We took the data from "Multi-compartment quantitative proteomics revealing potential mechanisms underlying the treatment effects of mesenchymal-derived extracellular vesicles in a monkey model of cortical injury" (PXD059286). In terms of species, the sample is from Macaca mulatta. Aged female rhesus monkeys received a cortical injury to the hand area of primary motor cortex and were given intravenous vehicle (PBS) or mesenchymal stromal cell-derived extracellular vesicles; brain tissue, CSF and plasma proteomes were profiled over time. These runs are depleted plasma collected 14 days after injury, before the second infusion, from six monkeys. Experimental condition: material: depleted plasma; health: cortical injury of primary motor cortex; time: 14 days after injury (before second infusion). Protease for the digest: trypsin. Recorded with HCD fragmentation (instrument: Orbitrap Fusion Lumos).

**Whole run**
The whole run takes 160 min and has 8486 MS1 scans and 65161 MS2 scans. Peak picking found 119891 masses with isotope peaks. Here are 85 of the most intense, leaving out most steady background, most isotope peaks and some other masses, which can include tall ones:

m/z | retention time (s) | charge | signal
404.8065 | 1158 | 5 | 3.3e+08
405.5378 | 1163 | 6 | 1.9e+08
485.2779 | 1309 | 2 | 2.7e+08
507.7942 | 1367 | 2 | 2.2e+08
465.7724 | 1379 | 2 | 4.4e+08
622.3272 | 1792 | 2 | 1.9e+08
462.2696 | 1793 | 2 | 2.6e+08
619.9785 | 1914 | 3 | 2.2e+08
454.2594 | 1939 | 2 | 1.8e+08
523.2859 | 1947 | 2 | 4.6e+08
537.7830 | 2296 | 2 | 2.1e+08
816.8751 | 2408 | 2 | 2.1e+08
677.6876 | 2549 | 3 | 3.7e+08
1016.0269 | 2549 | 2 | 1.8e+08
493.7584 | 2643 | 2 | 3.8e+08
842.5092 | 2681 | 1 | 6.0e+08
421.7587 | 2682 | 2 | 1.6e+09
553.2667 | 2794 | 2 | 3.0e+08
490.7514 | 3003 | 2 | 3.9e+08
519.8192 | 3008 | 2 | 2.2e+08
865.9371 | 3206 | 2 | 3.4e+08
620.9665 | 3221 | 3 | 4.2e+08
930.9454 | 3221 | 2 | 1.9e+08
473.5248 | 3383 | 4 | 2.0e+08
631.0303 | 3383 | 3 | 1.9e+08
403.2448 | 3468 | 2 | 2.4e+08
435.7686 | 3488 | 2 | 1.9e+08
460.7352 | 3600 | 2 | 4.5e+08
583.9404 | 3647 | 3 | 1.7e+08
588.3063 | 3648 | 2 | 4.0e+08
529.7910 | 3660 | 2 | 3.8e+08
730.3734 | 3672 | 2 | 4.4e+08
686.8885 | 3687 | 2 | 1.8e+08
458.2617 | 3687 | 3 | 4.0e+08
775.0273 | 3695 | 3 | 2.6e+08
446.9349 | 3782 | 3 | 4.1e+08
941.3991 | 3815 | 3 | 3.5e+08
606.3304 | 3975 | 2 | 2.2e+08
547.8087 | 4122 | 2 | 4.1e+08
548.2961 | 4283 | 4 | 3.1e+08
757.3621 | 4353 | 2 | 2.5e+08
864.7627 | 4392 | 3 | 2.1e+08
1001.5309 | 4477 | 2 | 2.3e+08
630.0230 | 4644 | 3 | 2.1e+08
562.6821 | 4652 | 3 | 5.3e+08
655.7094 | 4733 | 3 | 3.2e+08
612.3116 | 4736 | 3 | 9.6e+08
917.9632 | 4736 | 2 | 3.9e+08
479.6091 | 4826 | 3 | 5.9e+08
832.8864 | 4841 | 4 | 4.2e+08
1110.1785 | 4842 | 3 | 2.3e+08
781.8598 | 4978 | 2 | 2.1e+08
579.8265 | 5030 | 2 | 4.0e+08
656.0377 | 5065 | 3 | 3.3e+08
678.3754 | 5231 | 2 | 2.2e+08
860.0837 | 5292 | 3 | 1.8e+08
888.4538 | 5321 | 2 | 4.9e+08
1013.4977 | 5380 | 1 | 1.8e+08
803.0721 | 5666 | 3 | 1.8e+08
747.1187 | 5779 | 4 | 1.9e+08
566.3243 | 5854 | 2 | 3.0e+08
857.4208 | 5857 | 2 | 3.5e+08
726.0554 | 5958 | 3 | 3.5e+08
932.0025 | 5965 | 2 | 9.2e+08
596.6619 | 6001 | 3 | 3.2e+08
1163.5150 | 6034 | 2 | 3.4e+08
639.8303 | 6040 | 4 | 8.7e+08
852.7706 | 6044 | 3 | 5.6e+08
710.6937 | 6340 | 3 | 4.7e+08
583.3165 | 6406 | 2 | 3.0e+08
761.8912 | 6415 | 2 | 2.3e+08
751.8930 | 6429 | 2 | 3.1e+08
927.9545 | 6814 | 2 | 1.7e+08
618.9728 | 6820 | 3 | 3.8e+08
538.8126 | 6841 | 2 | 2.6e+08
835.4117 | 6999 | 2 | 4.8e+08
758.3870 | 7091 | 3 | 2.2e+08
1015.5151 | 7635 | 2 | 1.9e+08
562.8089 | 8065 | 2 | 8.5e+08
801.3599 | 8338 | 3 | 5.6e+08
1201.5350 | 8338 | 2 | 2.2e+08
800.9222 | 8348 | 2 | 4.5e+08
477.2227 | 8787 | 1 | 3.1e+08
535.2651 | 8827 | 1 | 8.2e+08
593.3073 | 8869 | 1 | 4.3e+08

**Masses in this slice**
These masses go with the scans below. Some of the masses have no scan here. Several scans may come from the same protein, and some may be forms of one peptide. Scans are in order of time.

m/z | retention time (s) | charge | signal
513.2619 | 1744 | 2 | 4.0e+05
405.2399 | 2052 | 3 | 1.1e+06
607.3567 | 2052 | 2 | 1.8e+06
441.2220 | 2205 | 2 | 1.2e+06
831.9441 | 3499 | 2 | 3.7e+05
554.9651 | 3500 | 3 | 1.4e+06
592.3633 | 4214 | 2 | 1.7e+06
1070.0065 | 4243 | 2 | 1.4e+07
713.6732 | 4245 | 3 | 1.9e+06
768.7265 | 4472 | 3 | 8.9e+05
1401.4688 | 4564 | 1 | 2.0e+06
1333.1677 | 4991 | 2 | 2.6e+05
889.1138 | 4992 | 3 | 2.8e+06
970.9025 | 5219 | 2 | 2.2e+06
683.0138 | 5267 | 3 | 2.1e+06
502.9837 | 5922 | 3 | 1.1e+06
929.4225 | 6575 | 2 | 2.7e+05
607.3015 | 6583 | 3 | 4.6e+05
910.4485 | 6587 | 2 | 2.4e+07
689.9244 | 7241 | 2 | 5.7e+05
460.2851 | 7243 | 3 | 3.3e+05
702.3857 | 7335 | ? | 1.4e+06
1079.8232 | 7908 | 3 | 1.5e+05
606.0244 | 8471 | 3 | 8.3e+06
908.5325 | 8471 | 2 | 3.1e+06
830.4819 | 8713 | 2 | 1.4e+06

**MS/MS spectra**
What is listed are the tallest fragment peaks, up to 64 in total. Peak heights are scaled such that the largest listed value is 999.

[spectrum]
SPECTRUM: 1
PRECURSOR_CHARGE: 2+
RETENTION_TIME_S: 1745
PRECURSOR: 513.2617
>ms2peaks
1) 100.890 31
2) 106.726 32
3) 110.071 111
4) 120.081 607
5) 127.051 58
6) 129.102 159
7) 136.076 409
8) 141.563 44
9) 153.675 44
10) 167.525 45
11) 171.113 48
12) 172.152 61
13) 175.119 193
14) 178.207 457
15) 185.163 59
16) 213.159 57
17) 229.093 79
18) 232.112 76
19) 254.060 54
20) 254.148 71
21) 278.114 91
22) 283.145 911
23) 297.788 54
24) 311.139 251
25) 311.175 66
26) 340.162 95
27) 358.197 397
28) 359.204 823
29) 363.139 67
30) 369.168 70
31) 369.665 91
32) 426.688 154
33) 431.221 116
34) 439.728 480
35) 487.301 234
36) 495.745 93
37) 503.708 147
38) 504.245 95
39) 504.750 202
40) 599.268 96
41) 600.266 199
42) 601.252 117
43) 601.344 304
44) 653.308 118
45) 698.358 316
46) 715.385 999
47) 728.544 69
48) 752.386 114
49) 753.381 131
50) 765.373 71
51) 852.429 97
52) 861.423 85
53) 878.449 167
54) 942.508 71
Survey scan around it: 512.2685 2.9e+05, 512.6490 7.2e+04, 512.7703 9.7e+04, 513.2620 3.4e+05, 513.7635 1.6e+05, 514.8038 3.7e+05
Fragment ions:
m/z 715.385: y6
m/z 283.145: a2
m/z 359.204: y3
m/z 120.081: Imm-F
m/z 439.728: y7++
m/z 136.076: Imm-Y
m/z 358.197: y6++
m/z 698.358: y6-NH3
m/z 601.344: y5
m/z 311.139: b2
m/z 487.301: y4
m/z 504.750: precursor-NH3++
m/z 175.119: y1
m/z 878.449: y7
m/z 278.114: int(YN)
m/z 861.423: y7-NH3
m/z 229.093: int(NN)
Ranked matches:
1. FYNNKPSR	0.99
From: Cystatin fetuin-B-type domain-containing protein (EGK_11810, G7MJ29)

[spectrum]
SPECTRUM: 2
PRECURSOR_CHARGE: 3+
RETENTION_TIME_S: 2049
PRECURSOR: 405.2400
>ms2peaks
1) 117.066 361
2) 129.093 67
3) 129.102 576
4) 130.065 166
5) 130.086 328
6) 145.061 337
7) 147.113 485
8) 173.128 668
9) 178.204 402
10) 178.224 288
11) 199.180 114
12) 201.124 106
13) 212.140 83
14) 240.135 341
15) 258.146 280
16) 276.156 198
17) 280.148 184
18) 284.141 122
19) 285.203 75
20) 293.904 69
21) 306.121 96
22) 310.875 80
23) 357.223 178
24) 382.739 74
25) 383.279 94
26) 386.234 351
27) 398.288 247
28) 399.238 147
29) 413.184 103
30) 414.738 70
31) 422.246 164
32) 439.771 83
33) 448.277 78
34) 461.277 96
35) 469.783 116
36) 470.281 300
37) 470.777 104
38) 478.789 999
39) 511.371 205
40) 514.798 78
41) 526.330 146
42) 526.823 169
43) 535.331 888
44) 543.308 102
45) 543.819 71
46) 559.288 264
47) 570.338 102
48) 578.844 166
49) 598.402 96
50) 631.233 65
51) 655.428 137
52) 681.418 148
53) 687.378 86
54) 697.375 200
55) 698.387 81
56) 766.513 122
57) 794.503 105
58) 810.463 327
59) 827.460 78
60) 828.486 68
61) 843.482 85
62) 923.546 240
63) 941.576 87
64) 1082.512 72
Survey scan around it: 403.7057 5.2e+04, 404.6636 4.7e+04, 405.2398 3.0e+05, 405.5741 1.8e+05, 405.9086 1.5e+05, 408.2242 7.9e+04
Fragment ions:
m/z 478.789: y7++
m/z 535.331: y8++
m/z 173.128: int(SL-CO)
m/z 129.102: y1-H2O
m/z 147.113: y1
m/z 117.066: a2
m/z 386.234: y9+++
m/z 240.135: b3-H2O
m/z 145.061: b2
m/z 130.086: y1-NH3
m/z 470.281: y7-NH3++
m/z 258.146: b3
m/z 559.288: y4
m/z 398.288: int(IRK)
m/z 511.371: int(LIRK)
m/z 276.156: y2
m/z 280.148: y4++
m/z 357.223: y8+++
m/z 526.823: y8-NH3++
m/z 578.844: y9++
m/z 422.246: y6++
m/z 399.238: precursor-H2O+++
m/z 526.330: y8-H2O++
m/z 655.428: b6
m/z 284.141: int(PW)
m/z 469.783: b8++
m/z 201.124: int(SL)
m/z 413.184: int(PWE)
m/z 570.338: y9-NH3++
m/z 383.279: int(LIR)
m/z 687.378: y5
m/z 843.482: y6
m/z 285.203: int(RK)
Ranked matches:
1. GSLIRKPWEK	0.99
From: Cystatin fetuin-B-type domain-containing protein (EGK_11810, G7MJ29)

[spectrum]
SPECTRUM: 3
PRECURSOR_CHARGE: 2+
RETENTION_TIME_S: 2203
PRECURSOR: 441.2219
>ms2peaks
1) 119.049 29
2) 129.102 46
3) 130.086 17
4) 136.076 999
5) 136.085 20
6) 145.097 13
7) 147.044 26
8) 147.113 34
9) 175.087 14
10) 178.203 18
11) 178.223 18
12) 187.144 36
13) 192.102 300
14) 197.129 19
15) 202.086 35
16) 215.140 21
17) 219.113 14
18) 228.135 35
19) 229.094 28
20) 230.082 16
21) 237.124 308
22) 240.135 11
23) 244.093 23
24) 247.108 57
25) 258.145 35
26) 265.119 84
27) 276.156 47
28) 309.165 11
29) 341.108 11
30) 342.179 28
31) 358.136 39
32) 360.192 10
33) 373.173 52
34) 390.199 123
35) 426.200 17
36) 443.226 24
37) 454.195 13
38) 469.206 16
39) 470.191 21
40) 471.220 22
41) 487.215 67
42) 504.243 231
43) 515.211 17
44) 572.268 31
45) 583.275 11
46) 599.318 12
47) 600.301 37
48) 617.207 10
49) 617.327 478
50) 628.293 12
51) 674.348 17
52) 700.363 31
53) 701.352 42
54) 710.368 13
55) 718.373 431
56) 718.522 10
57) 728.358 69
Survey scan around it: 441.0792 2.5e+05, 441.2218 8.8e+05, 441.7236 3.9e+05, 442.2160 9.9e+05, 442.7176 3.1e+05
Fragment ions:
m/z 136.076: Imm-Y
m/z 617.327: y5
m/z 237.124: a2
m/z 504.243: y4
m/z 390.199: y3
m/z 265.119: b2
m/z 487.215: y4-NH3
m/z 247.108: b2-H2O
m/z 373.173: y3-NH3
m/z 129.102: y1-H2O
m/z 358.136: int(NEN)
m/z 600.301: y5-NH3
m/z 228.135: int(LN)
m/z 147.113: y1
m/z 244.093: int(NE)
m/z 471.220: int(LNEN)
m/z 130.086: y1-NH3
m/z 599.318: y5-H2O
m/z 309.165: y5++
m/z 360.192: b3-H2O
Ranked matches:
1. TYLNENK	0.35
2. TYLNNEK	0.20
3. YTLNENK	0.05
The peaks leave doubt about the order of one residue pair.
From: Ankyrin repeat domain containing 26 (ANKRD26, A0A5F7ZP09), if the peptide is right

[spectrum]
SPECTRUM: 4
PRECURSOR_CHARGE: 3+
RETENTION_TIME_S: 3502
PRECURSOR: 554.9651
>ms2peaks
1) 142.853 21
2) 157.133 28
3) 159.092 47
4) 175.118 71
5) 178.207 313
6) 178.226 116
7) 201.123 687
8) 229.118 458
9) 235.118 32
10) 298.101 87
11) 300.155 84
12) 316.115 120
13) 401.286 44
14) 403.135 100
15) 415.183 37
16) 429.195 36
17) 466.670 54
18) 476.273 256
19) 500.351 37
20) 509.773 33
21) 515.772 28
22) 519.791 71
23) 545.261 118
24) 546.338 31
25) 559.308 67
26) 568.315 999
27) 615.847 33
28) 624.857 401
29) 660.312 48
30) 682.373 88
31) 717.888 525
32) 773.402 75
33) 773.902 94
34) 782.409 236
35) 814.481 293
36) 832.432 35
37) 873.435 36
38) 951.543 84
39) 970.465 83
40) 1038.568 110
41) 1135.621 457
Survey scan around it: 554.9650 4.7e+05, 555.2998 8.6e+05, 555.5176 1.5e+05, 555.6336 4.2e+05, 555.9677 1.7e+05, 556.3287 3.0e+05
Fragment ions:
m/z 568.315: y10++
m/z 201.123: a2
m/z 717.888: y13++
m/z 229.118: b2
m/z 1135.621: y10
m/z 624.857: y11++
m/z 814.481: y7
m/z 476.273: y8++
m/z 782.409: y14++
m/z 316.115: int(EAD)
m/z 1038.568: y9
m/z 773.902: y14-NH3++
m/z 682.373: y12++
m/z 298.101: int(EAD-H2O)
m/z 951.543: y8
m/z 300.155: b3
m/z 773.402: y14-H2O++
m/z 519.791: y9++
m/z 175.118: y1
m/z 559.308: y10-H2O++
m/z 401.286: y3
m/z 500.351: y4
m/z 415.183: b4
m/z 429.195: int(EADI)
m/z 615.847: y11-H2O++
Ranked matches:
1. VEADIPSHGQEVLIR	0.99
From: Myoglobin (MB, F7ARV1)

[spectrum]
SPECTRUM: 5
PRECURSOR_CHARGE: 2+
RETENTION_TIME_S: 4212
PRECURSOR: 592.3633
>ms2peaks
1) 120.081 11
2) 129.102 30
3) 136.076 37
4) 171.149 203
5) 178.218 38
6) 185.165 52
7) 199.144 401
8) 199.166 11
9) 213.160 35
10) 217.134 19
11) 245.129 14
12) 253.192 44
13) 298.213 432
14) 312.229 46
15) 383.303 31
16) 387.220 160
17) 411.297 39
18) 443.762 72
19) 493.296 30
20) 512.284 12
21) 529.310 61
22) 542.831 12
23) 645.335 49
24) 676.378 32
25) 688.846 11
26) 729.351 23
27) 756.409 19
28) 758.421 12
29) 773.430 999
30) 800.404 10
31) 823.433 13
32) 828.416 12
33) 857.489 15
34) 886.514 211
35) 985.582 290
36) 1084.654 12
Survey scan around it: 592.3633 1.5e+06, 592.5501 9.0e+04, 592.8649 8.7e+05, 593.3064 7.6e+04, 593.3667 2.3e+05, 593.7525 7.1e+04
Fragment ions:
m/z 773.430: y6
m/z 298.213: b3
m/z 199.144: b2
m/z 985.582: y8
m/z 886.514: y7
m/z 171.149: a2
m/z 387.220: y6++
m/z 443.762: y7++
m/z 529.310: y4
m/z 185.165: int(VL-CO)
m/z 312.229: int(VVL)
m/z 411.297: b4
m/z 213.160: int(VL)
m/z 676.378: y5
m/z 383.303: a4
m/z 493.296: y8++
m/z 129.102: y1-H2O
m/z 756.409: y6-NH3
m/z 217.134: int(PF-CO)
m/z 245.129: int(PF)
m/z 1084.654: y9
m/z 542.831: y9++
m/z 512.284: y4-NH3
m/z 120.081: Imm-F
Ranked matches:
1. VVVLPFPREK	0.99
From: Cystatin fetuin-B-type domain-containing protein (EGK_11810, G7MJ29)

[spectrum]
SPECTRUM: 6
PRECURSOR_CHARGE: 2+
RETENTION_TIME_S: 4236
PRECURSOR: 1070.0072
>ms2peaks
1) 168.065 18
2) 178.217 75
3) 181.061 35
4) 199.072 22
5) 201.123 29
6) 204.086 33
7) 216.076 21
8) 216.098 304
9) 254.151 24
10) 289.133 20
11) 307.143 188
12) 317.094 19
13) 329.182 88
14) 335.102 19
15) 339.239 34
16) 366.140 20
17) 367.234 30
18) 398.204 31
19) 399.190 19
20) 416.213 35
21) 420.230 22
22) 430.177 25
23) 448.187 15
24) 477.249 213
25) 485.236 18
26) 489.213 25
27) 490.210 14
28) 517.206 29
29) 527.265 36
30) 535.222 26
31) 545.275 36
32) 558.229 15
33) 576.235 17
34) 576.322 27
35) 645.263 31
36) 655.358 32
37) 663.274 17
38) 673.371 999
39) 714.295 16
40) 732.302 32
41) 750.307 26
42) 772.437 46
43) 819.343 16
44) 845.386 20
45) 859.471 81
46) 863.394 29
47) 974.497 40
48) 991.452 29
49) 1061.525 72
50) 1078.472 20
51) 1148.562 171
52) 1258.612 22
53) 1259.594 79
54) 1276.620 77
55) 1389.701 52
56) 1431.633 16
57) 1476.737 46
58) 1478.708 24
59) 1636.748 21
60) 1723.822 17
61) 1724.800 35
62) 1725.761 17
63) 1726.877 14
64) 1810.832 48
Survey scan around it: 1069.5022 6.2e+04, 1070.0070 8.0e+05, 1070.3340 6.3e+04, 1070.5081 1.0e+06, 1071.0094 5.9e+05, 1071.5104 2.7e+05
Fragment ions:
m/z 673.371: y6
m/z 216.098: b2
m/z 477.249: y4
m/z 307.143: y2
m/z 1148.562: y11
m/z 329.182: b3
m/z 859.471: y8
m/z 1259.594: y12-NH3
m/z 1276.620: y12
m/z 1061.525: y10
m/z 1389.701: y13
m/z 1810.832: y17
m/z 772.437: y7
m/z 1476.737: y14
m/z 974.497: y9
m/z 527.265: int(PVGLC[Carbamidomethyl])
m/z 416.213: b4
m/z 732.302: b7-H2O
m/z 645.263: b6-H2O
m/z 398.204: b4-H2O
m/z 367.234: int(PVGL)
m/z 863.394: b8
m/z 991.452: b9
m/z 201.123: int(IS)
m/z 576.322: y5
m/z 750.307: b7
m/z 489.213: int(C[Carbamidomethyl]SLQ)
m/z 254.151: int(PVG)
m/z 420.230: y3
m/z 199.072: b2-NH3
m/z 1258.612: y12-H2O
m/z 289.133: y2-H2O
m/z 845.386: b8-H2O
m/z 399.190: b4-NH3
m/z 335.102: int(SSC[Carbamidomethyl])
m/z 317.094: int(SSC[Carbamidomethyl]-H2O)
m/z 485.236: b5-H2O
m/z 663.274: b6
m/z 448.187: int(ISSC[Carbamidomethyl])
Ranked matches:
1. SQISSC[Carbamidomethyl]SLQSSDSVPVGLC[Carbamidomethyl]K	0.99
From: Cystatin fetuin-B-type domain-containing protein (EGK_11810, G7MJ29)

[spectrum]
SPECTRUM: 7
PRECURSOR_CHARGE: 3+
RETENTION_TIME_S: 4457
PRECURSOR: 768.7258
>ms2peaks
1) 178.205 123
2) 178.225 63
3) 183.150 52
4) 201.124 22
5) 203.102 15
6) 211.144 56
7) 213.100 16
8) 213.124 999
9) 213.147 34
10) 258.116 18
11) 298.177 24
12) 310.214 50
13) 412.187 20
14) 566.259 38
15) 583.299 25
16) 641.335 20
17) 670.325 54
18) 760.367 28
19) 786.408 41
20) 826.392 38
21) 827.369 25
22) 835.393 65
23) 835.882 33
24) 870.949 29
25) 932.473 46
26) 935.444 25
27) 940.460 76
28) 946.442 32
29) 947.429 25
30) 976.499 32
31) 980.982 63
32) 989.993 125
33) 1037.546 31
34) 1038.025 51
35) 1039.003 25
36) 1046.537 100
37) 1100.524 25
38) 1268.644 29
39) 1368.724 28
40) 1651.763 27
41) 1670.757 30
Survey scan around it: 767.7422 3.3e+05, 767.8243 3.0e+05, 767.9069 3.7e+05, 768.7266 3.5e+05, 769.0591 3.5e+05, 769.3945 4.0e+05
Fragment ions:
m/z 213.124: y2
m/z 989.993: b19++
m/z 1046.537: b20++
m/z 940.460: b18++
m/z 835.393: b16++
m/z 980.982: b19-H2O++
m/z 211.144: int(PL)
m/z 183.150: int(PL-CO)
m/z 1038.025: b20-NH3++
m/z 310.214: int(PLV)
m/z 786.408: b7
m/z 566.259: int(PGPAQD)
m/z 826.392: b16-H2O++
m/z 946.442: b8
m/z 1037.546: b20-H2O++
m/z 1651.763: b16-H2O
m/z 1100.524: b10
m/z 298.177: int(SPL)
m/z 412.187: int(PAQD)
Ranked matches:
1. EKARTAEC[Carbamidomethyl]PGPAQDASPLVLPP	0.90
From: Cystatin fetuin-B-type domain-containing protein (EGK_11810, G7MJ29)

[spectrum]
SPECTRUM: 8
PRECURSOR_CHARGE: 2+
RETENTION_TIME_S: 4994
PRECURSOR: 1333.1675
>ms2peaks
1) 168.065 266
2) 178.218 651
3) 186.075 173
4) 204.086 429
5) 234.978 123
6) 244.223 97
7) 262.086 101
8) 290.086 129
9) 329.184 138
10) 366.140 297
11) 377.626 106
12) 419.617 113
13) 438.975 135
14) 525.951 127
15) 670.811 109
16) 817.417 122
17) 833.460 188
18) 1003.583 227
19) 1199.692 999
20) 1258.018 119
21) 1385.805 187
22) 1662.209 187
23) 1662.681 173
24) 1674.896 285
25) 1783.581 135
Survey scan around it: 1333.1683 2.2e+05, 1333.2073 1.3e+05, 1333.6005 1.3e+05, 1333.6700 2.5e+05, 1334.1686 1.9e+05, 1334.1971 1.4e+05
Compared with scan 6, this peptide measures about 526.32 Da heavier. Recurring here: scan 6's b3. Moved by the same mass: that scan's y2 to 833.460 (y7 here), y4 to 1003.583 (y9 here), y6 to 1199.692 (y11 here), y8 to 1385.805 (y13 here), y11 to 1674.896 (y16 here).
Fragment ions:
m/z 1199.692: y11
m/z 1674.896: y16
m/z 1003.583: y9
m/z 833.460: y7
m/z 1385.805: y13
m/z 329.184: b3
Ranked matches:
1. SQISSC[Carbamidomethyl]SLQSSDSVPVGLC[Carbamidomethyl]KGSLIR	0.90
From: Cystatin fetuin-B-type domain-containing protein (EGK_11810, G7MJ29)

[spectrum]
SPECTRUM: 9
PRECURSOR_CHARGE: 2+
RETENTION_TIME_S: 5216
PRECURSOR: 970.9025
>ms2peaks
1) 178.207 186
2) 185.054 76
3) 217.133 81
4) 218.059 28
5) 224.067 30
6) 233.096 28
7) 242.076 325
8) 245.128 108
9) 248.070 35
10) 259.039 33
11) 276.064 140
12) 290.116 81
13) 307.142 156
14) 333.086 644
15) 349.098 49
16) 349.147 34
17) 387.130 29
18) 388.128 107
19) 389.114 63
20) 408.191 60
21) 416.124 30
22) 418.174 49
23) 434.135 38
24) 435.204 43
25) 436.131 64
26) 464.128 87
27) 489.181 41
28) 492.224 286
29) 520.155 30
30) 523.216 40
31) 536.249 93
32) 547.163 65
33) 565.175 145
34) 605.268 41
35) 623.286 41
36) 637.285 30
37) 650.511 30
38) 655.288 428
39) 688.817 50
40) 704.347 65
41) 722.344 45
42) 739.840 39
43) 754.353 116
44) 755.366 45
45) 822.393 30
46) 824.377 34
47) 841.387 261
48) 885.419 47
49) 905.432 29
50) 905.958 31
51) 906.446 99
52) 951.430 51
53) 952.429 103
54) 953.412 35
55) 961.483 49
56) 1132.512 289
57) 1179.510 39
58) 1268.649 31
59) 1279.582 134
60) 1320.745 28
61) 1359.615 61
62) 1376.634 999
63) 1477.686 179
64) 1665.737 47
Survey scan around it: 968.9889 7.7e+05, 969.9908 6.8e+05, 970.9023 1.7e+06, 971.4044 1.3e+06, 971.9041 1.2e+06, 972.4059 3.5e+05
Fragment ions:
m/z 1376.634: y11
m/z 333.086: b3
m/z 655.288: y5
m/z 1132.512: y9
m/z 492.224: y4
m/z 841.387: y7
m/z 1477.686: y12
m/z 307.142: y2
m/z 565.175: b5
m/z 276.064: b2
m/z 1279.582: y10
m/z 754.353: y6
m/z 245.128: int(PF)
m/z 952.429: y8-NH3
m/z 536.249: int(PFYQ)
m/z 464.128: b4
m/z 217.133: int(PF-CO)
m/z 290.116: y2-NH3
m/z 547.163: b5-H2O
m/z 436.131: a4
m/z 1359.615: y11-NH3
m/z 408.191: int(PFY)
m/z 951.430: y8-H2O
m/z 688.817: y11++
m/z 418.174: y3-NH3
m/z 349.098: int(C[Carbamidomethyl]GM)
m/z 1665.737: y14
m/z 435.204: y3
m/z 623.286: int(PFYQS)
m/z 248.070: a2
m/z 218.059: int(C[Carbamidomethyl]G)
m/z 233.096: int(MT)
Ranked matches:
1. DC[Carbamidomethyl]GMTPFYQSVYGQC[Carbamidomethyl]K	0.99
From: Cystatin fetuin-B-type domain-containing protein (EGK_11810, G7MJ29)

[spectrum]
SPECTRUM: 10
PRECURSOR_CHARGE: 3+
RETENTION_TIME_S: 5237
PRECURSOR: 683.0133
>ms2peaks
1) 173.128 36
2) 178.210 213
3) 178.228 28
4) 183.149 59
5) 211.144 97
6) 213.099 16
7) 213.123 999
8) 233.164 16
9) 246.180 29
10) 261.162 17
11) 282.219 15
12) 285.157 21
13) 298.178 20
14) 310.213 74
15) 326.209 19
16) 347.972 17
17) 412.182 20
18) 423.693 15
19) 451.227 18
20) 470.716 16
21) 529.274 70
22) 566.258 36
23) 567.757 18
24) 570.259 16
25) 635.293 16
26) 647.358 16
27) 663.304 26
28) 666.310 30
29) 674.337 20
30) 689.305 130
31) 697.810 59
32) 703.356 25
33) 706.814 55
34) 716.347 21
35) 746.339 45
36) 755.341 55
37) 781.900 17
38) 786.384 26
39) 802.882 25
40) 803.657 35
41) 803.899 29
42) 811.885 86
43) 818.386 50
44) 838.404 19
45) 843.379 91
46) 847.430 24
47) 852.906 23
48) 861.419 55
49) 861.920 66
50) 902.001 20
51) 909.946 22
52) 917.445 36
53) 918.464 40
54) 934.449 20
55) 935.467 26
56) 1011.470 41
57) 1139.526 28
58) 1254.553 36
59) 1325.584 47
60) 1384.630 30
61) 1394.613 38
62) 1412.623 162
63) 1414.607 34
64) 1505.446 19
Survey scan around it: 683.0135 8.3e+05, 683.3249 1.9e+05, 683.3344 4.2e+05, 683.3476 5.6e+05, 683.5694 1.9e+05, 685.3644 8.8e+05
Compared with scan 7, the neutral mass is about 257.14 Da lighter. Shared peaks include scan 7's y2. Moved by the same mass, divided by the ion's charge: that scan's b7 to 529.274 (b5 here), b8 to 689.305 (b6 here), b10 to 843.379 (b8 here), b16++ to 706.814 (b14++ here), b18++ to 811.885 (b16++ here).
Fragment ions:
m/z 213.123: y2
m/z 1412.623: b14
m/z 689.305: b6
m/z 211.144: int(PL)
m/z 843.379: b8
m/z 811.885: b16++
m/z 310.213: int(PLV)
m/z 529.274: b5
m/z 861.920: b17++ M+1
m/z 183.149: int(PL-CO)
m/z 697.810: b14-H2O++
m/z 755.341: b15++
m/z 706.814: b14++
m/z 861.419: b17++
m/z 1325.584: b13
m/z 746.339: b15-H2O++
m/z 1011.470: b10
m/z 1394.613: b14-H2O
m/z 1254.553: b12
m/z 566.258: int(PGPAQD)
m/z 1384.630: a14
m/z 1139.526: b11
m/z 663.304: b13++
m/z 802.882: b16-H2O++
m/z 852.906: b17-NH3++
m/z 298.178: int(SPL)
m/z 412.182: int(PAQD)
m/z 326.209: y3
m/z 451.227: int(PGPAQ)
m/z 470.716: b9++
Ranked matches:
1. ARTAEC[Carbamidomethyl]PGPAQDASPLVLPP	0.99
From: Cystatin fetuin-B-type domain-containing protein (EGK_11810, G7MJ29)

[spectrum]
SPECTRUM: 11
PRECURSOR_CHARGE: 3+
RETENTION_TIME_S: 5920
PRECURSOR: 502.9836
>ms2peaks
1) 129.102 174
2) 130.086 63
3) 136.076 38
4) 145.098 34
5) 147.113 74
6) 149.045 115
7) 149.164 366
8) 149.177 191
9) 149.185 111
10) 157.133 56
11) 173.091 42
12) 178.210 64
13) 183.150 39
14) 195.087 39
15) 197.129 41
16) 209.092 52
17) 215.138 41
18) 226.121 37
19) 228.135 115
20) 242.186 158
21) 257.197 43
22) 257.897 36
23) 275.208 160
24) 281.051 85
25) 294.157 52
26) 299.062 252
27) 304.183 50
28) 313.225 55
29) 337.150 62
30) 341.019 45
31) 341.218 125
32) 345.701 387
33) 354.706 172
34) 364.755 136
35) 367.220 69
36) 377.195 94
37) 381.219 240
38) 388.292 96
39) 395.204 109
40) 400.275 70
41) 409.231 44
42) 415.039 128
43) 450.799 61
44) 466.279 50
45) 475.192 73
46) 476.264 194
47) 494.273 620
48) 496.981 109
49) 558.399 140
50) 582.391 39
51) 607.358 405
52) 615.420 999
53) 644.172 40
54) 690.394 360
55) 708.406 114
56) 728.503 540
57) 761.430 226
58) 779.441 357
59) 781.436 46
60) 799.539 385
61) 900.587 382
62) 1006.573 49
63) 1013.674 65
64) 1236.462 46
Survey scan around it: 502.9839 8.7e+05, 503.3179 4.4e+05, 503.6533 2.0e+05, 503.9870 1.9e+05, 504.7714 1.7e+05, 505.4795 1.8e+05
Fragment ions:
m/z 615.420: y6
m/z 494.273: b5
m/z 728.503: y7
m/z 607.358: b6
m/z 345.701: b7-H2O++
m/z 799.539: y8
m/z 900.587: y9
m/z 690.394: b7-H2O
m/z 779.441: b8
m/z 381.219: b8-H2O++
m/z 761.430: b8-H2O
m/z 476.264: b5-H2O
m/z 129.102: y1-H2O
m/z 354.706: b7++
m/z 275.208: y2
m/z 242.186: int(LK)
m/z 558.399: y5
m/z 364.755: y7++
m/z 341.218: int(LGGI)
m/z 228.135: int(LGG)
m/z 708.406: b7
m/z 395.204: b4
m/z 496.981: precursor-H2O+++
m/z 388.292: y3
m/z 377.195: b4-H2O
m/z 147.113: y1
m/z 400.275: y8++
m/z 1013.674: y10
m/z 130.086: y1-NH3
m/z 450.799: y9++
m/z 294.157: b3
m/z 304.183: b6++
m/z 466.279: b10-H2O++
m/z 1006.573: b11
m/z 257.197: y2-H2O
m/z 173.091: int(TA)
m/z 215.138: int(LT)
m/z 197.129: int(LT-H2O)
m/z 195.087: b2
m/z 145.098: int(TA-CO)
Ranked matches:
1. HGVTVLTALGGILKK	0.98
From: Myoglobin (MB, F7ARV1)

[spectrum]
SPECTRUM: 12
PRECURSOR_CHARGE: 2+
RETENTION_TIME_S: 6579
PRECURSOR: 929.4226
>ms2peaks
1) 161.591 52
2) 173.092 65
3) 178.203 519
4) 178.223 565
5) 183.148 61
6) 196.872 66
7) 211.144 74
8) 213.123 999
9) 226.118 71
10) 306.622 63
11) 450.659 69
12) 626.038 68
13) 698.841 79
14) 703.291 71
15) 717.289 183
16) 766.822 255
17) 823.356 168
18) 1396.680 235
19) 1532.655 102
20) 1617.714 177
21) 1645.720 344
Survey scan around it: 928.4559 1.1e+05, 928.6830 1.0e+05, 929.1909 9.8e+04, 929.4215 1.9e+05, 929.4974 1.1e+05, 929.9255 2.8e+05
Fragment ions:
m/z 213.123: y2
m/z 1645.720: b16
m/z 1396.680: y14
m/z 211.144: int(PL)
m/z 226.118: int(GPA)
m/z 173.092: b2
m/z 183.148: int(PL-CO)
Ranked matches:
1. TAEC[Carbamidomethyl]PGPAQDASPLVLPP with a calcium ion in place of two protons (+37.947 Da); the site is not settled	0.40
From: Cystatin fetuin-B-type domain-containing protein (EGK_11810, G7MJ29), if the peptide is right

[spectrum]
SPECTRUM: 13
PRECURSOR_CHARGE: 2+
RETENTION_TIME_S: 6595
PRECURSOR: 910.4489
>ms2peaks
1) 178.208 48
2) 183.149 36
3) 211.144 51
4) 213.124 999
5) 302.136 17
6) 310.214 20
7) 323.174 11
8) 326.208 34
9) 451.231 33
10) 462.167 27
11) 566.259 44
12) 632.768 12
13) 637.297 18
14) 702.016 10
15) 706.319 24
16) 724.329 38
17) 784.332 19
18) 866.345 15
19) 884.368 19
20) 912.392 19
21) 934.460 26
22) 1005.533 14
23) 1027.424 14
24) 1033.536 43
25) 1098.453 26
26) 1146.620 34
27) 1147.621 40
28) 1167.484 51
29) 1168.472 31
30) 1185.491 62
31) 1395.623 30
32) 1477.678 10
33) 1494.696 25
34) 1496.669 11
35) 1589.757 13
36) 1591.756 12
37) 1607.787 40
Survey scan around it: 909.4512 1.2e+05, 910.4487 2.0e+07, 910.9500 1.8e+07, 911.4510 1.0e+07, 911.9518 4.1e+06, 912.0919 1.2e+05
Relative to scan 10, this peptide measures about 227.13 Da lighter. Recurring here: that scan's y2 and y3. Moved by the same mass: scan 10's b5 to 302.136 (b3 here), b6 to 462.167 (b4 here), b10 to 784.332 (b8 here), b11 to 912.392 (b9 here), b12 to 1027.424 (b10 here).
Fragment ions:
m/z 213.124: y2
m/z 1185.491: b12
m/z 1167.484: b12-H2O
m/z 211.144: int(PL)
m/z 566.259: int(PGPAQD)
m/z 1607.787: b16
m/z 183.149: int(PL-CO)
m/z 326.208: y3
m/z 451.231: int(PGPAQ)
m/z 1168.472: b12-NH3
m/z 1395.623: b14
m/z 462.167: b4
m/z 1098.453: b11
m/z 1494.696: b15
m/z 310.214: int(PLV)
m/z 784.332: b8
m/z 912.392: b9
m/z 302.136: b3
m/z 1027.424: b10
m/z 1589.757: b16-H2O
m/z 323.174: int(PGPA)
m/z 1477.678: b15-NH3
Ranked matches:
1. TAEC[Carbamidomethyl]PGPAQDASPLVLPP	0.99
From: Cystatin fetuin-B-type domain-containing protein (EGK_11810, G7MJ29)

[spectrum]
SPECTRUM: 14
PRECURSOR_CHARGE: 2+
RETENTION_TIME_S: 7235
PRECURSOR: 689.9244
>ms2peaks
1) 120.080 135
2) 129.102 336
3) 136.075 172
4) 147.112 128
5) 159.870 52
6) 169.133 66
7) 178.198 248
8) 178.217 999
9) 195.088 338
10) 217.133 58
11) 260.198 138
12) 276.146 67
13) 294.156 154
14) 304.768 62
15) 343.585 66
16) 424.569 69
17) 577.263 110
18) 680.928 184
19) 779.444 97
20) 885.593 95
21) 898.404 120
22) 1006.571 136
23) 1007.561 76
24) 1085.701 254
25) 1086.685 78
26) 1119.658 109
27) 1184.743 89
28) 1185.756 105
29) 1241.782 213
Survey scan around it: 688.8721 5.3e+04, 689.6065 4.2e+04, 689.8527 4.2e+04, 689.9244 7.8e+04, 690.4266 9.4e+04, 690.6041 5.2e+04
Compared with scan 11, the neutral mass is about 128.09 Da lighter. The peaks in common include that scan's b2, b3, b8, b11 and y1. Moved by the same mass: scan 11's y3 to 260.198 (y2 here), y10 to 885.593 (y9 here).
Fragment ions:
m/z 195.088: b2
m/z 129.102: y1-H2O
m/z 1085.701: y11
m/z 1241.782: y13
m/z 680.928: precursor-H2O++
m/z 294.156: b3
m/z 260.198: y2
m/z 1006.571: b11
m/z 147.112: y1
m/z 1119.658: b12
m/z 1185.756: y12 M+1
m/z 779.444: b8
m/z 885.593: y9
m/z 1184.743: y12
m/z 276.146: b3-H2O
Ranked matches:
1. HGVTVLTALGGILK	0.99
From: Myoglobin (MB, F7ARV1)

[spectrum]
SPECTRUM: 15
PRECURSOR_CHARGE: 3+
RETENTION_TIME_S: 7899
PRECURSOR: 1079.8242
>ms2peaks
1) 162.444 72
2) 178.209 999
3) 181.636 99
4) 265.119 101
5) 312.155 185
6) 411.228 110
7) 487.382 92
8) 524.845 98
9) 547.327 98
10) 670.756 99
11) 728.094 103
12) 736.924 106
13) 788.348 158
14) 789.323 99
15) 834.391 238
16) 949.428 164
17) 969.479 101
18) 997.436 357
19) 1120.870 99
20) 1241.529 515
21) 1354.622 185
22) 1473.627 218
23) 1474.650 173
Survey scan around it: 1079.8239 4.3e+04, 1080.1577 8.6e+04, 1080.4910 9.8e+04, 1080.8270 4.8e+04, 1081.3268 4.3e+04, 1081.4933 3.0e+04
Fragment ions:
m/z 1241.529: y11
m/z 997.436: b8
m/z 834.391: y8
m/z 1473.627: b12
m/z 312.155: int(DPV)
m/z 1354.622: y12
m/z 949.428: y9
m/z 411.228: int(PVDV)
m/z 265.119: b2
m/z 547.327: y5
Ranked matches:
1. TYIYDHGFPYTDPVDVLYEDGDDTVATR	0.90
From: Phosphatidylcholine-sterol acyltransferase (LCAT, A0A5F7ZTF0)

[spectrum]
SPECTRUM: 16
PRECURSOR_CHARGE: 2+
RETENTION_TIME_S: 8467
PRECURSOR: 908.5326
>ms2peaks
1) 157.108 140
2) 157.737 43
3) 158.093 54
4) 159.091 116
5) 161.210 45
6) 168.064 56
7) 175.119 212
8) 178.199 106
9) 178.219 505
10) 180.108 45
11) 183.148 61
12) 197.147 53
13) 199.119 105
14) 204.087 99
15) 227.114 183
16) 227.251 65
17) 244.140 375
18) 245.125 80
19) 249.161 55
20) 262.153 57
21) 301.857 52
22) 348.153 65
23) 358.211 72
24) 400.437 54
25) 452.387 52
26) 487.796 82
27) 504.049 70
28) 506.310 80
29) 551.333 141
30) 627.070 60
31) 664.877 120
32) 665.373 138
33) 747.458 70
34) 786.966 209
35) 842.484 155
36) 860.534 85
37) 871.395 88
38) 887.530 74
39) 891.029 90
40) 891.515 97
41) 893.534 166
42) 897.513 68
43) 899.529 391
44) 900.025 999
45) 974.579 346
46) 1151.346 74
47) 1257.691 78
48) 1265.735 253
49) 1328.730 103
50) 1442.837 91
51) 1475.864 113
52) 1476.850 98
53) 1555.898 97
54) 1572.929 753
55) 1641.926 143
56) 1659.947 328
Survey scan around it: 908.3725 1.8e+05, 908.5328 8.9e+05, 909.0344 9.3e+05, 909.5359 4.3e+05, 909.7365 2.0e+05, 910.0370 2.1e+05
Fragment ions:
m/z 900.025: precursor-NH3++
m/z 1572.929: y14
m/z 899.529: precursor-H2O++
m/z 244.140: b2
m/z 974.579: b9
m/z 1659.947: y15
m/z 1265.735: y11
m/z 175.119: y1
m/z 786.966: y14++
m/z 227.114: b2-NH3
m/z 842.484: y7
m/z 1641.926: b15
m/z 551.333: b5
m/z 157.108: y1-H2O
m/z 665.373: b12++ M+1
m/z 664.877: b12++
m/z 159.091: Imm-W
m/z 1475.864: y13
m/z 1328.730: b12
m/z 1555.898: y14-NH3
m/z 860.534: b8
m/z 487.796: b9++
m/z 245.125: y2-NH3
m/z 1257.691: b11
m/z 358.211: y3-NH3
m/z 747.458: b7
m/z 262.153: y2
m/z 158.093: y1-NH3
Ranked matches:
1. RSPPLPVLNPWALLSR	0.99
From: Cystatin fetuin-B-type domain-containing protein (EGK_11810, G7MJ29)

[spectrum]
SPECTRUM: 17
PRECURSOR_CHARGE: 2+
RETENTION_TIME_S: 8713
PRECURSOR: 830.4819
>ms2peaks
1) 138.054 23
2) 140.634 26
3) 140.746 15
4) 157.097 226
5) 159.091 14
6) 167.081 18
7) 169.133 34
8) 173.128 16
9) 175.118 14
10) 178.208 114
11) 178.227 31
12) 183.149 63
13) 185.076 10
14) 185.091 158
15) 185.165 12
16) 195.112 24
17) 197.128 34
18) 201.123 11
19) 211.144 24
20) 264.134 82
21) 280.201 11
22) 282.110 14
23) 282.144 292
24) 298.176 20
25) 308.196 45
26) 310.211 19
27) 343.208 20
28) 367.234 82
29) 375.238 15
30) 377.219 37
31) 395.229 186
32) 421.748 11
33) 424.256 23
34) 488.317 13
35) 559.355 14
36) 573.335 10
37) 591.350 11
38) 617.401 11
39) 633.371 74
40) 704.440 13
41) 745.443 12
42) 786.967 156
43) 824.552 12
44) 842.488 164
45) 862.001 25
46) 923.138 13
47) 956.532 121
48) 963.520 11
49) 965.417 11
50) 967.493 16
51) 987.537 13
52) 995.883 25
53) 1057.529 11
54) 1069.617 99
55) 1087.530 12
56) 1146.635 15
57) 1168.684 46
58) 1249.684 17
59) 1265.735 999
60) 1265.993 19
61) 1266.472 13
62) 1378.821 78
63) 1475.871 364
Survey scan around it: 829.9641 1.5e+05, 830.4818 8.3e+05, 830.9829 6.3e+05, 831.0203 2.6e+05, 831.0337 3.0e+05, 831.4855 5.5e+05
Compared with scan 16, this peptide measures about 156.10 Da lighter. Shared peaks include that scan's y1, y7, y11, y13 and y14++. Moved by the same mass: that scan's b5 to 395.229 (b4 here), b7 to 591.350 (b6 here), b8 to 704.440 (b7 here).
Fragment ions:
m/z 1265.735: y11
m/z 1475.871: y13
m/z 282.144: b3
m/z 157.097: a2
m/z 395.229: b4
m/z 842.488: y7
m/z 185.091: b2
m/z 786.967: y14++
m/z 956.532: y8
m/z 1069.617: y9
m/z 264.134: b3-H2O
m/z 367.234: a4
m/z 1378.821: y12
m/z 633.371: y11++
m/z 183.149: int(PL-CO)
m/z 1168.684: y10
m/z 308.196: int(PPL)
m/z 377.219: b4-H2O
m/z 169.133: int(PV-CO)
m/z 197.128: int(PV)
m/z 195.112: int(PP)
m/z 211.144: int(PL)
m/z 424.256: int(PVLN)
m/z 310.211: int(LPV)
m/z 167.081: b2-H2O
m/z 173.128: int(LS-CO)
m/z 375.238: y3
m/z 559.355: y5
m/z 159.091: Imm-W
m/z 175.118: y1
m/z 488.317: y4
m/z 704.440: b7
m/z 745.443: y6
m/z 201.123: int(LS)
m/z 421.748: y7++
m/z 617.401: int(PPLPVL)
m/z 591.350: b6
m/z 573.335: b6-H2O
Ranked matches:
1. SPPLPVLNPWALLSR	0.99
From: Cystatin fetuin-B-type domain-containing protein (EGK_11810, G7MJ29)

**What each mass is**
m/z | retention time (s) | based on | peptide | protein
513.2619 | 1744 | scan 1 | FYNNKPSR | Cystatin fetuin-B-type domain-containing protein (G7MJ29)
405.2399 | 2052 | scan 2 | GSLIRKPWEK | Cystatin fetuin-B-type domain-containing protein (G7MJ29)
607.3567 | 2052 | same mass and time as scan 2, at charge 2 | GSLIRKPWEK | Cystatin fetuin-B-type domain-containing protein (G7MJ29)
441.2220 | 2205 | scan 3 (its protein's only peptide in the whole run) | TYLNENK (only a guess) | ANKRD26, if the peptide is right (rests on one peptide)
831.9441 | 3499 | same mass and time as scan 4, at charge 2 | VEADIPSHGQEVLIR | Myoglobin (F7ARV1)
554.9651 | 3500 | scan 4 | VEADIPSHGQEVLIR | Myoglobin (F7ARV1)
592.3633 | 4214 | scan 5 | VVVLPFPREK | Cystatin fetuin-B-type domain-containing protein (G7MJ29)
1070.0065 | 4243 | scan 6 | SQISSC[Carbamidomethyl]SLQSSDSVPVGLC[Carbamidomethyl]K | Cystatin fetuin-B-type domain-containing protein (G7MJ29)
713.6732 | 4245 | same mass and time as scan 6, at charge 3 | SQISSC[Carbamidomethyl]SLQSSDSVPVGLC[Carbamidomethyl]K | Cystatin fetuin-B-type domain-containing protein (G7MJ29)
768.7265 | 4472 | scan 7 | EKARTAEC[Carbamidomethyl]PGPAQDASPLVLPP | Cystatin fetuin-B-type domain-containing protein (G7MJ29)
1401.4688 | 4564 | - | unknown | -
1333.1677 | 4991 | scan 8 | SQISSC[Carbamidomethyl]SLQSSDSVPVGLC[Carbamidomethyl]KGSLIR | Cystatin fetuin-B-type domain-containing protein (G7MJ29)
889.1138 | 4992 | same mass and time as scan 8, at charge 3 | SQISSC[Carbamidomethyl]SLQSSDSVPVGLC[Carbamidomethyl]KGSLIR | Cystatin fetuin-B-type domain-containing protein (G7MJ29)
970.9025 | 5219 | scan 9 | DC[Carbamidomethyl]GMTPFYQSVYGQC[Carbamidomethyl]K | Cystatin fetuin-B-type domain-containing protein (G7MJ29)
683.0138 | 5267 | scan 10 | ARTAEC[Carbamidomethyl]PGPAQDASPLVLPP | Cystatin fetuin-B-type domain-containing protein (G7MJ29)
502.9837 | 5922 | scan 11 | HGVTVLTALGGILKK | Myoglobin (F7ARV1)
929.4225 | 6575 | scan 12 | TAEC[Carbamidomethyl]PGPAQDASPLVLPP with a calcium ion in place of two protons (+37.947 Da) (unlocalised) (only a guess) | Cystatin fetuin-B-type domain-containing protein (G7MJ29), if the peptide is right
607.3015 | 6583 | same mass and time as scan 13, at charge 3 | TAEC[Carbamidomethyl]PGPAQDASPLVLPP | Cystatin fetuin-B-type domain-containing protein (G7MJ29)
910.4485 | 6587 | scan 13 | TAEC[Carbamidomethyl]PGPAQDASPLVLPP | Cystatin fetuin-B-type domain-containing protein (G7MJ29)
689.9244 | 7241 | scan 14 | HGVTVLTALGGILK | Myoglobin (F7ARV1)
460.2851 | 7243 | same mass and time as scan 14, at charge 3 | HGVTVLTALGGILK | Myoglobin (F7ARV1)
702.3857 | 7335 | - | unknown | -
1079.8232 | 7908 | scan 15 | TYIYDHGFPYTDPVDVLYEDGDDTVATR | LCAT
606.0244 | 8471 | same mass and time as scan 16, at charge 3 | RSPPLPVLNPWALLSR | Cystatin fetuin-B-type domain-containing protein (G7MJ29)
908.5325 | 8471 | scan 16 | RSPPLPVLNPWALLSR | Cystatin fetuin-B-type domain-containing protein (G7MJ29)
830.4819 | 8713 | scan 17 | SPPLPVLNPWALLSR | Cystatin fetuin-B-type domain-containing protein (G7MJ29)

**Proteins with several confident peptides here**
- Scans 1, 2, 5, 6, 7, 8, 9, 10, 13, 16 and 17: 11 peptides of Cystatin fetuin-B-type domain-containing protein (EGK_11810, G7MJ29). These scans cover residues 19-34, 103-118, 121-128, 219-248 and 353-382 of its 382 residues. Scan 12 may belong here too.
- Scans 4, 11 and 14: 3 peptides of Myoglobin (MB, F7ARV1). These scans cover residues 18-32 and 65-79 of its 159 residues.